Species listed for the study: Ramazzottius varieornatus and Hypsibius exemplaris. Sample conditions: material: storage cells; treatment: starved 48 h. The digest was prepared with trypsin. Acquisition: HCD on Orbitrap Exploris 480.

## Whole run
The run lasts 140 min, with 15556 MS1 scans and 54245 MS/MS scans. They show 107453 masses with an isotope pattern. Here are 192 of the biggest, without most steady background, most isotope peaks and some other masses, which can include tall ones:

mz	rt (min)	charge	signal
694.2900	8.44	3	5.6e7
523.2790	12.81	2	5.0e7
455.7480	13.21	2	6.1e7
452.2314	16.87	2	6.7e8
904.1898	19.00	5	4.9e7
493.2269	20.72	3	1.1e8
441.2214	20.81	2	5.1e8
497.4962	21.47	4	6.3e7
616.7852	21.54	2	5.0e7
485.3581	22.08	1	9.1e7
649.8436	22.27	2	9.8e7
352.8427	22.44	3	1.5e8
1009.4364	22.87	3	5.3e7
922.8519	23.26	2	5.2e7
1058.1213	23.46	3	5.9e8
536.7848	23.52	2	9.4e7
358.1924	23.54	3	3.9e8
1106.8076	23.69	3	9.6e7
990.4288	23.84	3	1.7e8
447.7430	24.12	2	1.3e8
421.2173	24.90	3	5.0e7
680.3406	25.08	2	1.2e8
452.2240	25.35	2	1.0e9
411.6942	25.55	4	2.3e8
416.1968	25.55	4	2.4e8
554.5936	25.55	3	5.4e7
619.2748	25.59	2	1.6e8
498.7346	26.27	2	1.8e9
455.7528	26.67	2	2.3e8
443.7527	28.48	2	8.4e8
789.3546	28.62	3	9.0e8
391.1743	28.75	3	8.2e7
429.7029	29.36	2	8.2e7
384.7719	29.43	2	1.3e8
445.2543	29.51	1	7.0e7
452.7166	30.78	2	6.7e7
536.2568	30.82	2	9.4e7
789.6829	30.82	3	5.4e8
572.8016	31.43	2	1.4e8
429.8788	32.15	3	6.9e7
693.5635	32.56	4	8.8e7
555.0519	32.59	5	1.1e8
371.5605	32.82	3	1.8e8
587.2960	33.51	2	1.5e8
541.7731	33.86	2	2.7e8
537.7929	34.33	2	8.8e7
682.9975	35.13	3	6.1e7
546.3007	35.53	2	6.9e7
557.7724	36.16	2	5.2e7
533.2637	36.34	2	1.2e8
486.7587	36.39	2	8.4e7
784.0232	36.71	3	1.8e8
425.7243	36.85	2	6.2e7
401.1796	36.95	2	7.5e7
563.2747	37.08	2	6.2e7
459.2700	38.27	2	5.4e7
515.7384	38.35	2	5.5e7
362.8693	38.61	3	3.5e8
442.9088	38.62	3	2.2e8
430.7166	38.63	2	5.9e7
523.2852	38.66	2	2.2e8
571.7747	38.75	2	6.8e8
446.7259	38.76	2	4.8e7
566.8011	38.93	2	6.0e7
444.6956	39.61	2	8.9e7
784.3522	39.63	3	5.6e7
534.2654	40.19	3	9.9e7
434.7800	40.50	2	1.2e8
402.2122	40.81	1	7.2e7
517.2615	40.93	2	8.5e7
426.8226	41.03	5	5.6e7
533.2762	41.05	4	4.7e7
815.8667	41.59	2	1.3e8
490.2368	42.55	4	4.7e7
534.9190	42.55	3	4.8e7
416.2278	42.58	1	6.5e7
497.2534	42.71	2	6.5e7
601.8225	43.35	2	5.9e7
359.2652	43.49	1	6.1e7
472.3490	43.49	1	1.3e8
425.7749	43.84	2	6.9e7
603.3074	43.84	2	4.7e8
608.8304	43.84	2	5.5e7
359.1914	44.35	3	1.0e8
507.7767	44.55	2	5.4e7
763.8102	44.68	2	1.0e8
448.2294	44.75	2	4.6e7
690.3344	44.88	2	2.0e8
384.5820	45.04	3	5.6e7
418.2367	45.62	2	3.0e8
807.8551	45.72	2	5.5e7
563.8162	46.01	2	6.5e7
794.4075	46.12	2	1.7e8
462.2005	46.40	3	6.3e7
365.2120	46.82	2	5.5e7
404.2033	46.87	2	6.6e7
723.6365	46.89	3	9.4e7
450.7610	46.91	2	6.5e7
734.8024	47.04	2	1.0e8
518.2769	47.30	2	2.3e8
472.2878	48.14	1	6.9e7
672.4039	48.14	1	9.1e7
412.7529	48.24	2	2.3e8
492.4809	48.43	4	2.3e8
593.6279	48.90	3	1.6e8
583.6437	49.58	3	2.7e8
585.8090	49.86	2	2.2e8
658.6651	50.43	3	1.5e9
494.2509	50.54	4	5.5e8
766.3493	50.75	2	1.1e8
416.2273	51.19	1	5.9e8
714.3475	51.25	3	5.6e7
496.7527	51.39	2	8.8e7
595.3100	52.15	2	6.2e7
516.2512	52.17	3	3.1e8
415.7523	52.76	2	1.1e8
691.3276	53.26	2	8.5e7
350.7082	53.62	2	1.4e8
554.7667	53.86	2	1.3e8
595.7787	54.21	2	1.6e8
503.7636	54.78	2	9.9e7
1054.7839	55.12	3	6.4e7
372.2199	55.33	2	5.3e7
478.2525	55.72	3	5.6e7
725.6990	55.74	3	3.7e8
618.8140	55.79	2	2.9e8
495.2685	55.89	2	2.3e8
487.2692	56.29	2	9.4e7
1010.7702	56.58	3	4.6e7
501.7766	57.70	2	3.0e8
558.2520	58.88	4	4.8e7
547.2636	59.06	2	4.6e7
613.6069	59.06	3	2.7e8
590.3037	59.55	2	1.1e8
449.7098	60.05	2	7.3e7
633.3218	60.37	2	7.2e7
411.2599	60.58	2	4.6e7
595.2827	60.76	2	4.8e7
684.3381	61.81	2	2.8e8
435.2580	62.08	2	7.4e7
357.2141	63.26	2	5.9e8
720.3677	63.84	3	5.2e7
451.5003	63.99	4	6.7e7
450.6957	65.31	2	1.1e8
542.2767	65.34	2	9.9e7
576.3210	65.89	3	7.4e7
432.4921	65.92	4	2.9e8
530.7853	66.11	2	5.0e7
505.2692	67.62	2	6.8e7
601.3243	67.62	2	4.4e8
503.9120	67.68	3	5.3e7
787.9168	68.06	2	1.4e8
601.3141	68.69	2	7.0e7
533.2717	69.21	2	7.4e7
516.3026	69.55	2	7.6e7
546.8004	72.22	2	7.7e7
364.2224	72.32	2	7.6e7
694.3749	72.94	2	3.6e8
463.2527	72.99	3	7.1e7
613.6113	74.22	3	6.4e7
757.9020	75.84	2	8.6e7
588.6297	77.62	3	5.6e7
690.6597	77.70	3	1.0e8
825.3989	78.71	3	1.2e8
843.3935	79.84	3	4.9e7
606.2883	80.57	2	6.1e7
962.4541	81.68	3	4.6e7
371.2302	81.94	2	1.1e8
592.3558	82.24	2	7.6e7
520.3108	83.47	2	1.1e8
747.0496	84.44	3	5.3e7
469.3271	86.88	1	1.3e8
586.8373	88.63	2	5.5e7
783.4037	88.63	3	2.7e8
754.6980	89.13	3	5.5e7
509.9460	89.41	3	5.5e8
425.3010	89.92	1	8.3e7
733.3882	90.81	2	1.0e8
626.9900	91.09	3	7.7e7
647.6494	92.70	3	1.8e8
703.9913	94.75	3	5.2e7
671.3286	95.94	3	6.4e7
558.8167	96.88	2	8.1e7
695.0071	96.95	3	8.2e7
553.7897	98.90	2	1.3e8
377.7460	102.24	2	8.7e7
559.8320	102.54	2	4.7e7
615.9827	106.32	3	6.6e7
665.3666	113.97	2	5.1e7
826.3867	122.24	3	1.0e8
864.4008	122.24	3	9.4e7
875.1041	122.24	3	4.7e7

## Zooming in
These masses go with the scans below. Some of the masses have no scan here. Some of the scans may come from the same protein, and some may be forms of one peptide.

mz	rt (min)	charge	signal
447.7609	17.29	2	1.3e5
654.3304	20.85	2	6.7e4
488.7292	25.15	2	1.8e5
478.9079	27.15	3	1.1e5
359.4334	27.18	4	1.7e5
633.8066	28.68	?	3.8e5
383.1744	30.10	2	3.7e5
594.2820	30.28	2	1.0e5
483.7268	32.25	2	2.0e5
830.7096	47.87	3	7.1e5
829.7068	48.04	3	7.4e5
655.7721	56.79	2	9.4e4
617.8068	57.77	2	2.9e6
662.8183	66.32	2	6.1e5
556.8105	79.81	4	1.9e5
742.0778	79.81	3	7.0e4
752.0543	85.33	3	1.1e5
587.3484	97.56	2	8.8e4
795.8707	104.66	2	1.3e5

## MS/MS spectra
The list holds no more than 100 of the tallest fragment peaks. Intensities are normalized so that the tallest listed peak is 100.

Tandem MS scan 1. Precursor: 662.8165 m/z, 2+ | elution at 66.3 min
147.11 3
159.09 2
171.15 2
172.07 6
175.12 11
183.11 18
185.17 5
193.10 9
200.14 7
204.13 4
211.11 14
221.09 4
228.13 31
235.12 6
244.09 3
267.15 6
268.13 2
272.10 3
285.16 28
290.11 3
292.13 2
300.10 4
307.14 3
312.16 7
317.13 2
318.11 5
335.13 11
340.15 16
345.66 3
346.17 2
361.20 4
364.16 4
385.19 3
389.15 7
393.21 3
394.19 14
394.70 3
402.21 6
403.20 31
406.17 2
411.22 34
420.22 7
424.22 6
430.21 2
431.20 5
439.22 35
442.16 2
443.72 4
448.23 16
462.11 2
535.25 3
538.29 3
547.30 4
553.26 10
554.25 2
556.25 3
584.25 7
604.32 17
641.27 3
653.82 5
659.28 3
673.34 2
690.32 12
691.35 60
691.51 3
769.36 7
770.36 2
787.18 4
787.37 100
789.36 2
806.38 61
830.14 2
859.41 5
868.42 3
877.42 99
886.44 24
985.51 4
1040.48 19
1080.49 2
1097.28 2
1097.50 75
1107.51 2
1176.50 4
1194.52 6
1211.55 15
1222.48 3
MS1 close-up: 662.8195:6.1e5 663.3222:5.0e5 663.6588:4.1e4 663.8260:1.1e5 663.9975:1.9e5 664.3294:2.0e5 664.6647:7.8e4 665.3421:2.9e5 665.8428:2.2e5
Fragment assignments:
* 175.12 = y1 +R
* 361.20 = y2 +W
* 448.23 = y3 +S
* 547.30 = y4 +V
* 604.32 = y5 +G
* 691.35 = y6 +S
* 806.38 = y7 +D
* 1040.48 = y9 +YA
* 1097.50 = y10 +G
* 1211.55 = y11 +N
* 228.13 = b2 +LN
* 285.16 = b3 +G
* 431.20 = y3-NH3
* 673.34 = y6-H2O
* 1194.52 = y11-NH3
* 211.11 = b2-NH3
* 267.15 = b3-H2O
* 268.13 = b3-NH3
* 430.21 = b4-H2O
* 200.14 = a2
* 653.82 = p-H2O 2+
* 172.07 = internal NG
* 193.10 = internal GY-CO
* 221.09 = internal GY
* 292.13 = internal GYA
* 335.13 = internal NGY
* 159.09 = imm. W
Proposed sequence: LNGYADSGVSWR
P(correct): 99%

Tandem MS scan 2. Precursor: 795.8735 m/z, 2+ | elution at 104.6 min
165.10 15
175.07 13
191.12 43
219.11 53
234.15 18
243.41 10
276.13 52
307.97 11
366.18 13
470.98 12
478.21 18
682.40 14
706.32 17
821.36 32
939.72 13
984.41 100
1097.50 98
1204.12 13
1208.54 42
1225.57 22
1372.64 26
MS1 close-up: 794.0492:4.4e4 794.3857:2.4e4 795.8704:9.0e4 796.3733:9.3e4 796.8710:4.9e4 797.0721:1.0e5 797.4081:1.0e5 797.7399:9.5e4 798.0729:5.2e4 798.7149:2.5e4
Fragment assignments:
* 234.15 = y2 +SK
* 478.21 = y4 +ED
* 706.32 = y6 +LD
* 821.36 = y7 +D
* 984.41 = y8 +Y
* 1097.50 = y9 +L
* 1225.57 = y10 +Q
* 1372.64 = y11 +F
* 219.11 = b2 +FA
* 366.18 = b3 +F
* 1208.54 = y10-NH3
* 191.12 = a2
* 276.13 = internal FQ
Proposed sequence: FAFQLYDLDEDSK
P(correct): 99%

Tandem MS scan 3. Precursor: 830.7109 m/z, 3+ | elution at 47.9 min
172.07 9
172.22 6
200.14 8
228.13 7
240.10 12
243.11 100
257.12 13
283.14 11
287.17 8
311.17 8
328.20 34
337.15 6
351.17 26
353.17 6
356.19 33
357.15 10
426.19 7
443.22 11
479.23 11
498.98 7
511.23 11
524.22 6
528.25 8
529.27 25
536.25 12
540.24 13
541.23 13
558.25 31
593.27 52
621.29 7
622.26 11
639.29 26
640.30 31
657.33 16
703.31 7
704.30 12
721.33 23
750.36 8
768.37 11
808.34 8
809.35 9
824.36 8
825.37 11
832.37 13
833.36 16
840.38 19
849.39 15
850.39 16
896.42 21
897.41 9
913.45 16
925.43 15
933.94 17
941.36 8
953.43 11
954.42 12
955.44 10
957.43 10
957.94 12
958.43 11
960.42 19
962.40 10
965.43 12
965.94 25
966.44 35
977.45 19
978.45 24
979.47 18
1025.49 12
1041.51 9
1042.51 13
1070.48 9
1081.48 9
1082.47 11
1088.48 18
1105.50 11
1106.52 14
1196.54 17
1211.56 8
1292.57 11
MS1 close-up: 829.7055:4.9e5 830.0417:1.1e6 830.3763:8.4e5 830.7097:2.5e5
Fragment assignments:
* 351.17 = y3 +GM[+15.9949]K
* 479.23 = y4 +Q
* 536.25 = y5 +G
* 593.27 = y6 +G
* 721.33 = y7 +Q
* 849.39 = y8 +Q
* 977.45 = y9 +Q
* 1105.50 = y10 +Q
* 824.36 = y15 2+
* 965.43 = y18 2+ +PGQ
* 243.11 = b3 +AGN
* 356.19 = b4 +L
* 443.22 = b5 +S
* 558.25 = b6 +D
* 840.38 = b9 +PGQ
* 897.41 = b10 +G
* 954.42 = b11 +G
* 1196.54 = b13 +NQ
* 287.17 = y3-CH4SO
* 529.27 = y6-CH4SO
* 657.33 = y7-CH4SO
* 704.30 = y7-NH3
* 832.37 = y8-NH3
* 913.45 = y9-CH4SO
* 960.42 = y9-NH3
* 1041.51 = y10-CH4SO
* 1088.48 = y10-NH3
* 426.19 = b5-NH3
* 540.24 = b6-H2O
* 541.23 = b6-NH3
* 328.20 = a4
* 172.07 = internal GN
* 200.14 = internal NL-CO
* 228.13 = internal NL
* 257.12 = internal QQ
* 283.14 = internal PGQ
* 357.15 = internal QGGN
* 511.23 = internal PGQGGN
* 833.36 = y8-NH3 iso1
* 850.39 = y8 iso1
* 965.94 = y18 2+ iso1
* 966.44 = y18 2+ iso2
* 978.45 = y9 iso1
* 1042.51 = y10-CH4SO iso1
Proposed sequence: AGNLSDPGQGGNQWQQQQGGQGM[+15.9949]K with an M+3 precursor
P(correct): 99%

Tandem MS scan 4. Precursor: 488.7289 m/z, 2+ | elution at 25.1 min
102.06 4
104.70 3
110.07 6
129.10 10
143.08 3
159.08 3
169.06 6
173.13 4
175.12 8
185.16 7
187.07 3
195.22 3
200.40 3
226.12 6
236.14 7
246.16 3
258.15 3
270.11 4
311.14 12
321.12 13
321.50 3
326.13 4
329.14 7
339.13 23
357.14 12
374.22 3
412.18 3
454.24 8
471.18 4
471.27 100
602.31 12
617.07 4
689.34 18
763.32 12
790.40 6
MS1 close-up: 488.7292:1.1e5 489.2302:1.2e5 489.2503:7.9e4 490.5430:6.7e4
Fragment assignments:
* 175.12 = y1 +R
* 246.16 = y2 +A
* 374.22 = y3 +Q
* 471.27 = y4 +P
* 236.14 = y4 2+
* 602.31 = y5 +M
* 689.34 = y6 +S
* 790.40 = y7 +T
* 187.07 = b2 +EG
* 454.24 = y4-NH3
* 169.06 = b2-H2O
* 270.11 = b3-H2O
* 357.14 = b4-H2O
* 102.06 = a1
* 159.08 = a2
* 226.12 = internal PQ
Proposed sequence: EGTSMPQAR
P(correct): 99%

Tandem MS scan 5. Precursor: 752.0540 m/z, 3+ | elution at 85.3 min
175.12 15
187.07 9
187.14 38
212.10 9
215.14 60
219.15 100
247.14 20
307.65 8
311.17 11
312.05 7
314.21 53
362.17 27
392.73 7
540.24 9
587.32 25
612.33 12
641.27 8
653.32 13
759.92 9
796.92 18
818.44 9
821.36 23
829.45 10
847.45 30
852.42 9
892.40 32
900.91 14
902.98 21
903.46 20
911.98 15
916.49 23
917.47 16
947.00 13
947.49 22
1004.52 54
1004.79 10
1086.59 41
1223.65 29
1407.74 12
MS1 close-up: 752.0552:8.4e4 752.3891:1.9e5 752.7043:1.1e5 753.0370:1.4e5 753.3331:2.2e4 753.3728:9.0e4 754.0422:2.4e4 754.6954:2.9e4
Fragment assignments:
* 175.12 = y1 +R
* 587.32 = y5
* 829.45 = y7 +IE
* 916.49 = y8 +S
* 1086.59 = y10 +GL
* 1223.65 = y11 +H
* 612.33 = y11 2+
* 796.92 = y15 2+
* 847.45 = y16 2+ +T
* 947.00 = y18 2+ +AQ
* 1004.52 = y19 2+ +D
* 247.14 = b2 +FV
* 362.17 = b3 +D
* 902.98 = y17-NH3 2+
* 219.15 = a2
* 187.07 = internal DA
* 314.21 = internal LSI
Proposed sequence: FVDAQTGQALHGLSIEPLSDR
P(correct): 99%

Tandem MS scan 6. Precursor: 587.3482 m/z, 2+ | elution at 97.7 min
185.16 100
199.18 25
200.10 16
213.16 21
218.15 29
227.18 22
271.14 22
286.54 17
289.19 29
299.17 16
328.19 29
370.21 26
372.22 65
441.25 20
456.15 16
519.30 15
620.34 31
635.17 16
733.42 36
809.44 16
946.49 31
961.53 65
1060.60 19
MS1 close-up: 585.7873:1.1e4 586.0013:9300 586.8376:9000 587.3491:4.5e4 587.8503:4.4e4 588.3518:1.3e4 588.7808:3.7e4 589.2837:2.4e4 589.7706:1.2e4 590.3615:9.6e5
Fragment assignments:
* 218.15 = y2 +AK
* 372.22 = y4 +PG
* 620.34 = y6 +TF
* 733.42 = y7 +L
* 961.53 = y9 +DL
* 1060.60 = y10 +V
* 213.16 = b2 +IV
* 328.19 = b3 +D
* 185.16 = a2
* 199.18 = internal LL-CO
* 227.18 = internal LL
Proposed sequence: IVDLLTFPGAK
P(correct): 99%

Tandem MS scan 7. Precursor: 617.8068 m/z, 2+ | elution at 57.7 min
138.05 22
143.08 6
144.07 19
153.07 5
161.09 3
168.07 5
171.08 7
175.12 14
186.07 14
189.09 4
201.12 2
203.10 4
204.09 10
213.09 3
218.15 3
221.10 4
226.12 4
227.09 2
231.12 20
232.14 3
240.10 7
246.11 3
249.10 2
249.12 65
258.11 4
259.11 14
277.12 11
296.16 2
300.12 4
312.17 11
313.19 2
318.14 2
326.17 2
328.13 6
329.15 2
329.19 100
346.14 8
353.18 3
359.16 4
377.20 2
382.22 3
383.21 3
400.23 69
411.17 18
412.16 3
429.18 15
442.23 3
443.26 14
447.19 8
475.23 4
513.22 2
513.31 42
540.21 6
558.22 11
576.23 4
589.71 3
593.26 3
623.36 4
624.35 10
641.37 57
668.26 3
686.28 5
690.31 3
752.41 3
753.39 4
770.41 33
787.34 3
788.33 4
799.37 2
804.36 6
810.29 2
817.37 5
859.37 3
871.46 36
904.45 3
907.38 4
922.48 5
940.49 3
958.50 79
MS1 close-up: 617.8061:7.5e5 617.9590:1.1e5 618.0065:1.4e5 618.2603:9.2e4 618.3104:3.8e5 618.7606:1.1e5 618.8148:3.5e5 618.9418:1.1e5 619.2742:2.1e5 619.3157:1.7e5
Fragment assignments:
* 175.12 = y1 +R
* 232.14 = y2 +G
* 329.19 = y3 +P
* 400.23 = y4 +A
* 513.31 = y5 +L
* 641.37 = y6 +Q
* 770.41 = y7 +E
* 871.46 = y8 +T
* 958.50 = y9 +S
* 277.12 = b2 +EF
* 312.17 = y3-NH3
* 382.22 = y4-H2O
* 383.21 = y4-NH3
* 624.35 = y6-NH3
* 752.41 = y7-H2O
* 753.39 = y7-NH3
* 377.20 = y7-NH3 2+
* 940.49 = y9-H2O
* 259.11 = b2-H2O
* 346.14 = b3-H2O
* 447.19 = b4-H2O
* 576.23 = b5-H2O
* 817.37 = b7-H2O
* 249.12 = a2
* 161.09 = internal ST-CO
* 171.08 = internal ST-H2O
* 189.09 = internal ST
* 226.12 = internal APG
* 240.10 = internal EQ-H2O
* 258.11 = internal EQ
* 313.19 = internal QLA
* 359.16 = internal TEQ
* 442.23 = internal EQLA
Proposed sequence: EFSTEQLAPGR
P(correct): 99%

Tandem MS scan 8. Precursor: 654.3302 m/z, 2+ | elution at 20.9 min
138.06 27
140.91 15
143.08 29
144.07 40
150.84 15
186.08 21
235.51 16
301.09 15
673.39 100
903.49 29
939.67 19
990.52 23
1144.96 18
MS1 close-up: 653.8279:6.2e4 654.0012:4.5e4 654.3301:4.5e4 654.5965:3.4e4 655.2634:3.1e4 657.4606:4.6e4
Fragment assignments:
* 673.39 = y7
* 903.49 = y9 +TE
* 990.52 = y10 +S
* 143.08 = b2 +AA
Proposed sequence: AASSSTEPVGTTAK with an M+1 precursor
P(correct): 90%

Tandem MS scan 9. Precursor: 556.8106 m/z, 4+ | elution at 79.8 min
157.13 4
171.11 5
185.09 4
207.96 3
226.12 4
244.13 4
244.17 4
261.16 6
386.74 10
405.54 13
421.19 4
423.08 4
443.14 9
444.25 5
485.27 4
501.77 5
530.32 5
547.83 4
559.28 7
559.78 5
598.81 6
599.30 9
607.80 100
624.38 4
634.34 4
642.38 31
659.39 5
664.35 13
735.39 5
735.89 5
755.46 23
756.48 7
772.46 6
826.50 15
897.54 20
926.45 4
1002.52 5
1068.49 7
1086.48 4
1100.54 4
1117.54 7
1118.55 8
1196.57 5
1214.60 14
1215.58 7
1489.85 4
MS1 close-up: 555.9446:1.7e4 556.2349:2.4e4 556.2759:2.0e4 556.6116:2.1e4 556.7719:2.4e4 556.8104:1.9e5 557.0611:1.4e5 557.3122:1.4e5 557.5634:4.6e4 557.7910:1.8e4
Fragment assignments:
* 261.16 = y2 +NK
* 659.39 = y5 +REI
* 772.46 = y6 +I
* 386.74 = y6 2+
* 444.25 = y7 2+ +D
* 1002.52 = y8 +D
* 501.77 = y8 2+
* 1117.54 = y9 +D
* 559.28 = y9 2+
* 1214.60 = y10 +P
* 607.80 = y10 2+
* 405.54 = y10 3+
* 664.35 = y11 2+ +L
* 735.39 = y13 2+ +AA
* 642.38 = b6
* 755.46 = b7 +I
* 826.50 = b8 +A
* 897.54 = b9 +A
* 244.13 = y2-NH3
* 485.27 = y4-H2O
* 1100.54 = y9-NH3
* 1196.57 = y10-H2O
* 598.81 = y10-H2O 2+
* 599.30 = y10-NH3 2+
* 624.38 = b6-H2O
* 171.11 = internal LG
* 443.14 = internal PDDD
* 735.89 = y13 2+ iso1
* 1118.55 = y9 iso1
Proposed sequence: KITELGIAALPDDDIREINK
P(correct): 99%

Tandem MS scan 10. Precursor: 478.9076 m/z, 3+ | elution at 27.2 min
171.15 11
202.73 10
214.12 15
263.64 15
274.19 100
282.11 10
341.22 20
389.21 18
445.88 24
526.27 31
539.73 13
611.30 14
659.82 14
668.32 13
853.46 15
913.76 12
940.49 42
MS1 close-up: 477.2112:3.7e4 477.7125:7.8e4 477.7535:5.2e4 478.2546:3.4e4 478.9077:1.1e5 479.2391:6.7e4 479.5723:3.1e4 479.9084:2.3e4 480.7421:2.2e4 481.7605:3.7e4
Fragment assignments:
* 274.19 = y2 +VR
* 389.21 = y3 +D
* 526.27 = y4 +H
* 263.64 = y4 2+
* 853.46 = y7 +DLV
* 940.49 = y8 +S
* 611.30 = y11 2+ +SGH
* 668.32 = y12 2+ +N
* 445.88 = y12 3+
* 214.12 = b2 +VN
* 659.82 = y12-NH3 2+
Proposed sequence: VNSGHSDLVHDVR
P(correct): 99%

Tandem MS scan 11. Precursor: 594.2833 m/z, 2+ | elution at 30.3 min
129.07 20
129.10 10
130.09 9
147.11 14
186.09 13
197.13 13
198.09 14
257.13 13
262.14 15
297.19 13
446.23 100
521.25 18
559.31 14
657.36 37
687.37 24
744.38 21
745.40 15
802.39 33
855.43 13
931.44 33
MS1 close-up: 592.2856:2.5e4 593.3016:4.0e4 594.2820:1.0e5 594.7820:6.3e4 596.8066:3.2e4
Fragment assignments:
* 147.11 = y1 +K
* 262.14 = y2 +D
* 446.23 = y4 +PS
* 559.31 = y5 +L
* 687.37 = y7 +GA
* 802.39 = y8 +D
* 931.44 = y9 +E
* 129.07 = b2 +AG
* 257.13 = b3 +Q
* 129.10 = y1-H2O
* 130.09 = y1-NH3
* 521.25 = y10-H2O 2+
* 186.09 = internal GQ
Proposed sequence: AGQEDGALPSDK
P(correct): 99%

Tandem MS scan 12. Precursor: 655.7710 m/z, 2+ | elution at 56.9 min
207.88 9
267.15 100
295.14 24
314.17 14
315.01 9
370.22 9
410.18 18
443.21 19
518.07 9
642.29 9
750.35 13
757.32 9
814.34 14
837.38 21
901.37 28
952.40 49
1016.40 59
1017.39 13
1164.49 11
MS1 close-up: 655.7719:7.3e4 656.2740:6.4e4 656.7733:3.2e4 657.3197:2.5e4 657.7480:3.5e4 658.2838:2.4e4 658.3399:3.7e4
Fragment assignments:
* 642.29 = y5
* 757.32 = y6 +D
* 814.34 = y7 +G
* 901.37 = y8 +S
* 1016.40 = y9 +D
* 295.14 = b2 +FF
* 410.18 = b3 +D
* 837.38 = y8-CH4SO
* 952.40 = y9-CH4SO
* 267.15 = a2
Proposed sequence: FFDSGDYNM[+15.9949]AK
P(correct): 99%

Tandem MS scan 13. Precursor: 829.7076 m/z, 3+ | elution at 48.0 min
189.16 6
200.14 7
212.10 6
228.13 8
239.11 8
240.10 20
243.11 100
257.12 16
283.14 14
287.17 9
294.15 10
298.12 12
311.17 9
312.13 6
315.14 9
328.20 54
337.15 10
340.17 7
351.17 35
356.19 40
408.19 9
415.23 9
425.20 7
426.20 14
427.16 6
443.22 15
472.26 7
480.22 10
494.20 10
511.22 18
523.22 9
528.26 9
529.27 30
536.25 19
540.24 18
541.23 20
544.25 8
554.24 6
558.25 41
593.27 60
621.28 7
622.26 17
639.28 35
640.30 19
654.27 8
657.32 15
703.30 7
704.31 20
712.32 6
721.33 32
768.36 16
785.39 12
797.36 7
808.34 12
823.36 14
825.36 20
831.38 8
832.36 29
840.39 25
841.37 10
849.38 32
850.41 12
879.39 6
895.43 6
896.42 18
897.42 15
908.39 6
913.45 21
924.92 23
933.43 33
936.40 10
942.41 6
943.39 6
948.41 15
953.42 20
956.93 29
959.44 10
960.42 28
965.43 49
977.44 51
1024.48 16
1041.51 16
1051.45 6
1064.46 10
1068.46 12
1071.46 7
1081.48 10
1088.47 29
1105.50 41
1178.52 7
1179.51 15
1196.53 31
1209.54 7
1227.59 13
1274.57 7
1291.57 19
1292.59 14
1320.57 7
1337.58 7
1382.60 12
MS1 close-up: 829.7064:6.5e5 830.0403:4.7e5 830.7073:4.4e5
Fragment assignments:
* 294.15 = y2 +M[+15.9949]K
* 351.17 = y3 +G
* 536.25 = y5 +GQ
* 593.27 = y6 +G
* 721.33 = y7 +Q
* 849.38 = y8 +Q
* 425.20 = y8 2+
* 977.44 = y9 +Q
* 1105.50 = y10 +Q
* 1291.57 = y11 +W
* 965.43 = y18 2+
* 243.11 = b3 +AGN
* 356.19 = b4 +L
* 443.22 = b5 +S
* 558.25 = b6 +D
* 712.32 = b8 +PG
* 840.39 = b9 +Q
* 897.42 = b10 +G
* 1068.46 = b12 +GN
* 1196.53 = b13 +Q
* 1382.60 = b14 +W
* 287.17 = y3-CH4SO
* 529.27 = y6-CH4SO
* 704.31 = y7-NH3
* 785.39 = y8-CH4SO
* 832.36 = y8-NH3
* 913.45 = y9-CH4SO
* 960.42 = y9-NH3
* 1041.51 = y10-CH4SO
* 1088.47 = y10-NH3
* 1227.59 = y11-CH4SO
* 1274.57 = y11-NH3
* 908.39 = y17-NH3 2+
* 933.43 = y18-CH4SO 2+
* 956.93 = y18-NH3 2+
* 426.20 = b5-NH3
* 540.24 = b6-H2O
* 541.23 = b6-NH3
* 823.36 = b9-NH3
* 879.39 = b10-H2O
* 1051.45 = b12-NH3
* 1178.52 = b13-H2O
* 1179.51 = b13-NH3
* 328.20 = a4
* 415.23 = a5
* 200.14 = internal NL-CO
* 228.13 = internal NL
* 257.12 = internal QQ
* 283.14 = internal PGQ
* 315.14 = internal QW
* 511.22 = internal PGQGGN
Proposed sequence: AGNLSDPGQGGNQWQQQQGGQGM[+15.9949]K
P(correct): 99%

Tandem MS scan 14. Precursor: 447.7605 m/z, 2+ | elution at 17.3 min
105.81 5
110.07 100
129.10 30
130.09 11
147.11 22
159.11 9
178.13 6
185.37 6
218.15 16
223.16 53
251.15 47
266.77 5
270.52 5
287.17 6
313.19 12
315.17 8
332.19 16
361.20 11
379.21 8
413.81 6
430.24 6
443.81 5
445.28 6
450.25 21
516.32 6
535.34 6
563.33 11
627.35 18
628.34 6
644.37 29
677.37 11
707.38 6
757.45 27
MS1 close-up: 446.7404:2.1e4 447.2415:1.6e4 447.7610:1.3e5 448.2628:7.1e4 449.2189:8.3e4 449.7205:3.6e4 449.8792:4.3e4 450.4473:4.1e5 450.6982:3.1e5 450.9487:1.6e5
Fragment assignments:
* 147.11 = y1 +K
* 218.15 = y2 +A
* 332.19 = y3 +N
* 445.28 = y4 +I
* 516.32 = y5 +A
* 644.37 = y6 +Q
* 757.45 = y7 +L
* 251.15 = b2 +HL
* 379.21 = b3 +Q
* 450.25 = b4 +A
* 563.33 = b5 +I
* 677.37 = b6 +N
* 129.10 = y1-H2O
* 130.09 = y1-NH3
* 315.17 = y3-NH3
* 627.35 = y6-NH3
* 361.20 = b3-H2O
* 223.16 = a2
* 313.19 = internal LQA
* 110.07 = imm. H
Proposed sequence: HLQAINAK
P(correct): 99%

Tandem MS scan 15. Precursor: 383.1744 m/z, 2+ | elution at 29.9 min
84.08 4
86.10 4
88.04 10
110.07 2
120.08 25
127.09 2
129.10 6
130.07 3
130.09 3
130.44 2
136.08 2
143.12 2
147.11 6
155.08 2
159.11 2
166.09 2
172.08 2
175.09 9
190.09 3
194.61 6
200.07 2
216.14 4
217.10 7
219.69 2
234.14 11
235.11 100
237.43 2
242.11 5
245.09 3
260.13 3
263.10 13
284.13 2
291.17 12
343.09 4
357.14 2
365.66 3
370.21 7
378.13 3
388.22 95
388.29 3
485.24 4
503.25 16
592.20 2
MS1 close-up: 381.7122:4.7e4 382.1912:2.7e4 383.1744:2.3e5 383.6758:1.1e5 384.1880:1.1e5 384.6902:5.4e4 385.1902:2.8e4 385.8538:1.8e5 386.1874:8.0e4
Fragment assignments:
* 147.11 = y1 +K
* 234.14 = y2 +S
* 291.17 = y3 +G
* 388.22 = y4 +P
* 194.61 = y4 2+
* 503.25 = y5 +D
* 263.10 = b2 +DF
* 378.13 = b3 +D
* 129.10 = y1-H2O
* 130.09 = y1-NH3
* 216.14 = y2-H2O
* 370.21 = y4-H2O
* 485.24 = y5-H2O
* 245.09 = b2-H2O
* 88.04 = a1
* 235.11 = a2
* 127.09 = internal PG-CO
* 155.08 = internal PG
* 242.11 = internal PGS
* 357.14 = internal DPGS
* 84.08 = imm. K-NH3
* 120.08 = imm. F
Proposed sequence: DFDPGSK
P(correct): 98%

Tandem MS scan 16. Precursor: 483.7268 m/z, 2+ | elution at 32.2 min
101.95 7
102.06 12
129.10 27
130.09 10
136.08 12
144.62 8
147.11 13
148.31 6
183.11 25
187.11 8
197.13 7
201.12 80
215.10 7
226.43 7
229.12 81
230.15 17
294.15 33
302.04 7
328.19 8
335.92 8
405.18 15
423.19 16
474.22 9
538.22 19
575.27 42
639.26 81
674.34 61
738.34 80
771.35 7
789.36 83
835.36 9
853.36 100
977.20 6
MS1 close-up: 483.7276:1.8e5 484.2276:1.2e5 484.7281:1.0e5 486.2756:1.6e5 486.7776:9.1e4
Fragment assignments:
* 147.11 = y1 +K
* 294.15 = y2 +M[+15.9949]
* 423.19 = y3 +E
* 538.22 = y4 +D
* 639.26 = y5 +T
* 738.34 = y6 +V
* 853.36 = y7 +D
* 229.12 = b2 +ID
* 328.19 = b3 +V
* 129.10 = y1-H2O
* 130.09 = y1-NH3
* 230.15 = y2-CH4SO
* 405.18 = y3-H2O
* 474.22 = y4-CH4SO
* 575.27 = y5-CH4SO
* 674.34 = y6-CH4SO
* 789.36 = y7-CH4SO
* 835.36 = y7-H2O
* 201.12 = a2
* 187.11 = internal DV-CO
* 215.10 = internal DV
* 102.06 = imm. E
Proposed sequence: IDVTDEM[+15.9949]K
P(correct): 65%
Alternative assignments: LDVTDEM[+15.9949]K, 30%

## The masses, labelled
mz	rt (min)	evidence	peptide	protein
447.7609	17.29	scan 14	HLQAINAK	Angiotensin-converting enzyme (A0A1D1UWJ8)
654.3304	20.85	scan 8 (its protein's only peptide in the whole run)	AASSSTEPVGTTAK with an M+1 precursor	MICOS complex subunit MIC13 (A0A1D1W156) (rests on one peptide)
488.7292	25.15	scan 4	EGTSMPQAR	Uncharacterized protein (A0A1D1VQH0)
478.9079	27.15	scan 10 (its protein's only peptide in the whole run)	VNSGHSDLVHDVR	Protein SEC13 homolog (A0A1D1UVF5) (rests on one peptide)
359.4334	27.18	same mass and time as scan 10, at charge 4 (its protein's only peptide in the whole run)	VNSGHSDLVHDVR	Protein SEC13 homolog (A0A1D1UVF5) (rests on one peptide)
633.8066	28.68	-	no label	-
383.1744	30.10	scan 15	DFDPGSK	Angiotensin-converting enzyme (A0A1D1UWJ8)
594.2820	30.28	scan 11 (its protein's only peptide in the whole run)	AGQEDGALPSDK	Uncharacterized protein (A0A1D1W6G5) (rests on one peptide)
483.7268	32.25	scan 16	IDVTDEM[+15.9949]K (I or L uncertain)	Angiotensin-converting enzyme (A0A1D1UWJ8)
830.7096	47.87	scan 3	AGNLSDPGQGGNQWQQQQGGQGM[+15.9949]K with an M+3 precursor	Uncharacterized protein (A0A1D1VQH0)
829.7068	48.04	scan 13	AGNLSDPGQGGNQWQQQQGGQGM[+15.9949]K	Uncharacterized protein (A0A1D1VQH0)
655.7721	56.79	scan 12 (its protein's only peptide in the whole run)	FFDSGDYNM[+15.9949]AK	cAMP-regulated phosphoprotein 19 (A0A1D1V4N2) (rests on one peptide)
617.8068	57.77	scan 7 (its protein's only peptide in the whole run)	EFSTEQLAPGR	Calponin-homology (CH) domain-containing protein (A0A1D1UL80) (rests on one peptide)
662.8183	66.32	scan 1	LNGYADSGVSWR	Angiotensin-converting enzyme (A0A1D1UWJ8)
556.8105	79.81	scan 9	KITELGIAALPDDDIREINK	Angiotensin-converting enzyme (A0A1D1UWJ8)
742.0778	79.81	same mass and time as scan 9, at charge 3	KITELGIAALPDDDIREINK	Angiotensin-converting enzyme (A0A1D1UWJ8)
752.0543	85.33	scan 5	FVDAQTGQALHGLSIEPLSDR	Tartrate-resistant acid phosphatase type 5 (A0A1D1W397)
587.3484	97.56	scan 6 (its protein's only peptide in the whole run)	IVDLLTFPGAK	MICOS complex subunit MIC13 (A0A1D1W156) (rests on one peptide)
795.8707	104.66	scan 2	FAFQLYDLDEDSK	Calcineurin B-like proteinous protein 1 (A0A1W0WTF6)

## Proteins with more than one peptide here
- Scans 1, 9, 14, 15 and 16: 5 peptides of Angiotensin-converting enzyme (RvY_04951-1, A0A1D1UWJ8). These scans cover residues 129-148, 231-242, 327-334, 532-538 and 629-636 of its 650 residues.
- Scans 3, 4 and 13: 2 peptides of Uncharacterized protein (RvY_12590, A0A1D1VQH0). These scans cover residues 10-18 and 45-68 of its 137 residues.
- Scans 6 and 8: 2 peptides of MICOS complex subunit MIC13 (RvY_15258, A0A1D1W156). These scans cover residues 94-104 and 167-180 of its 215 residues.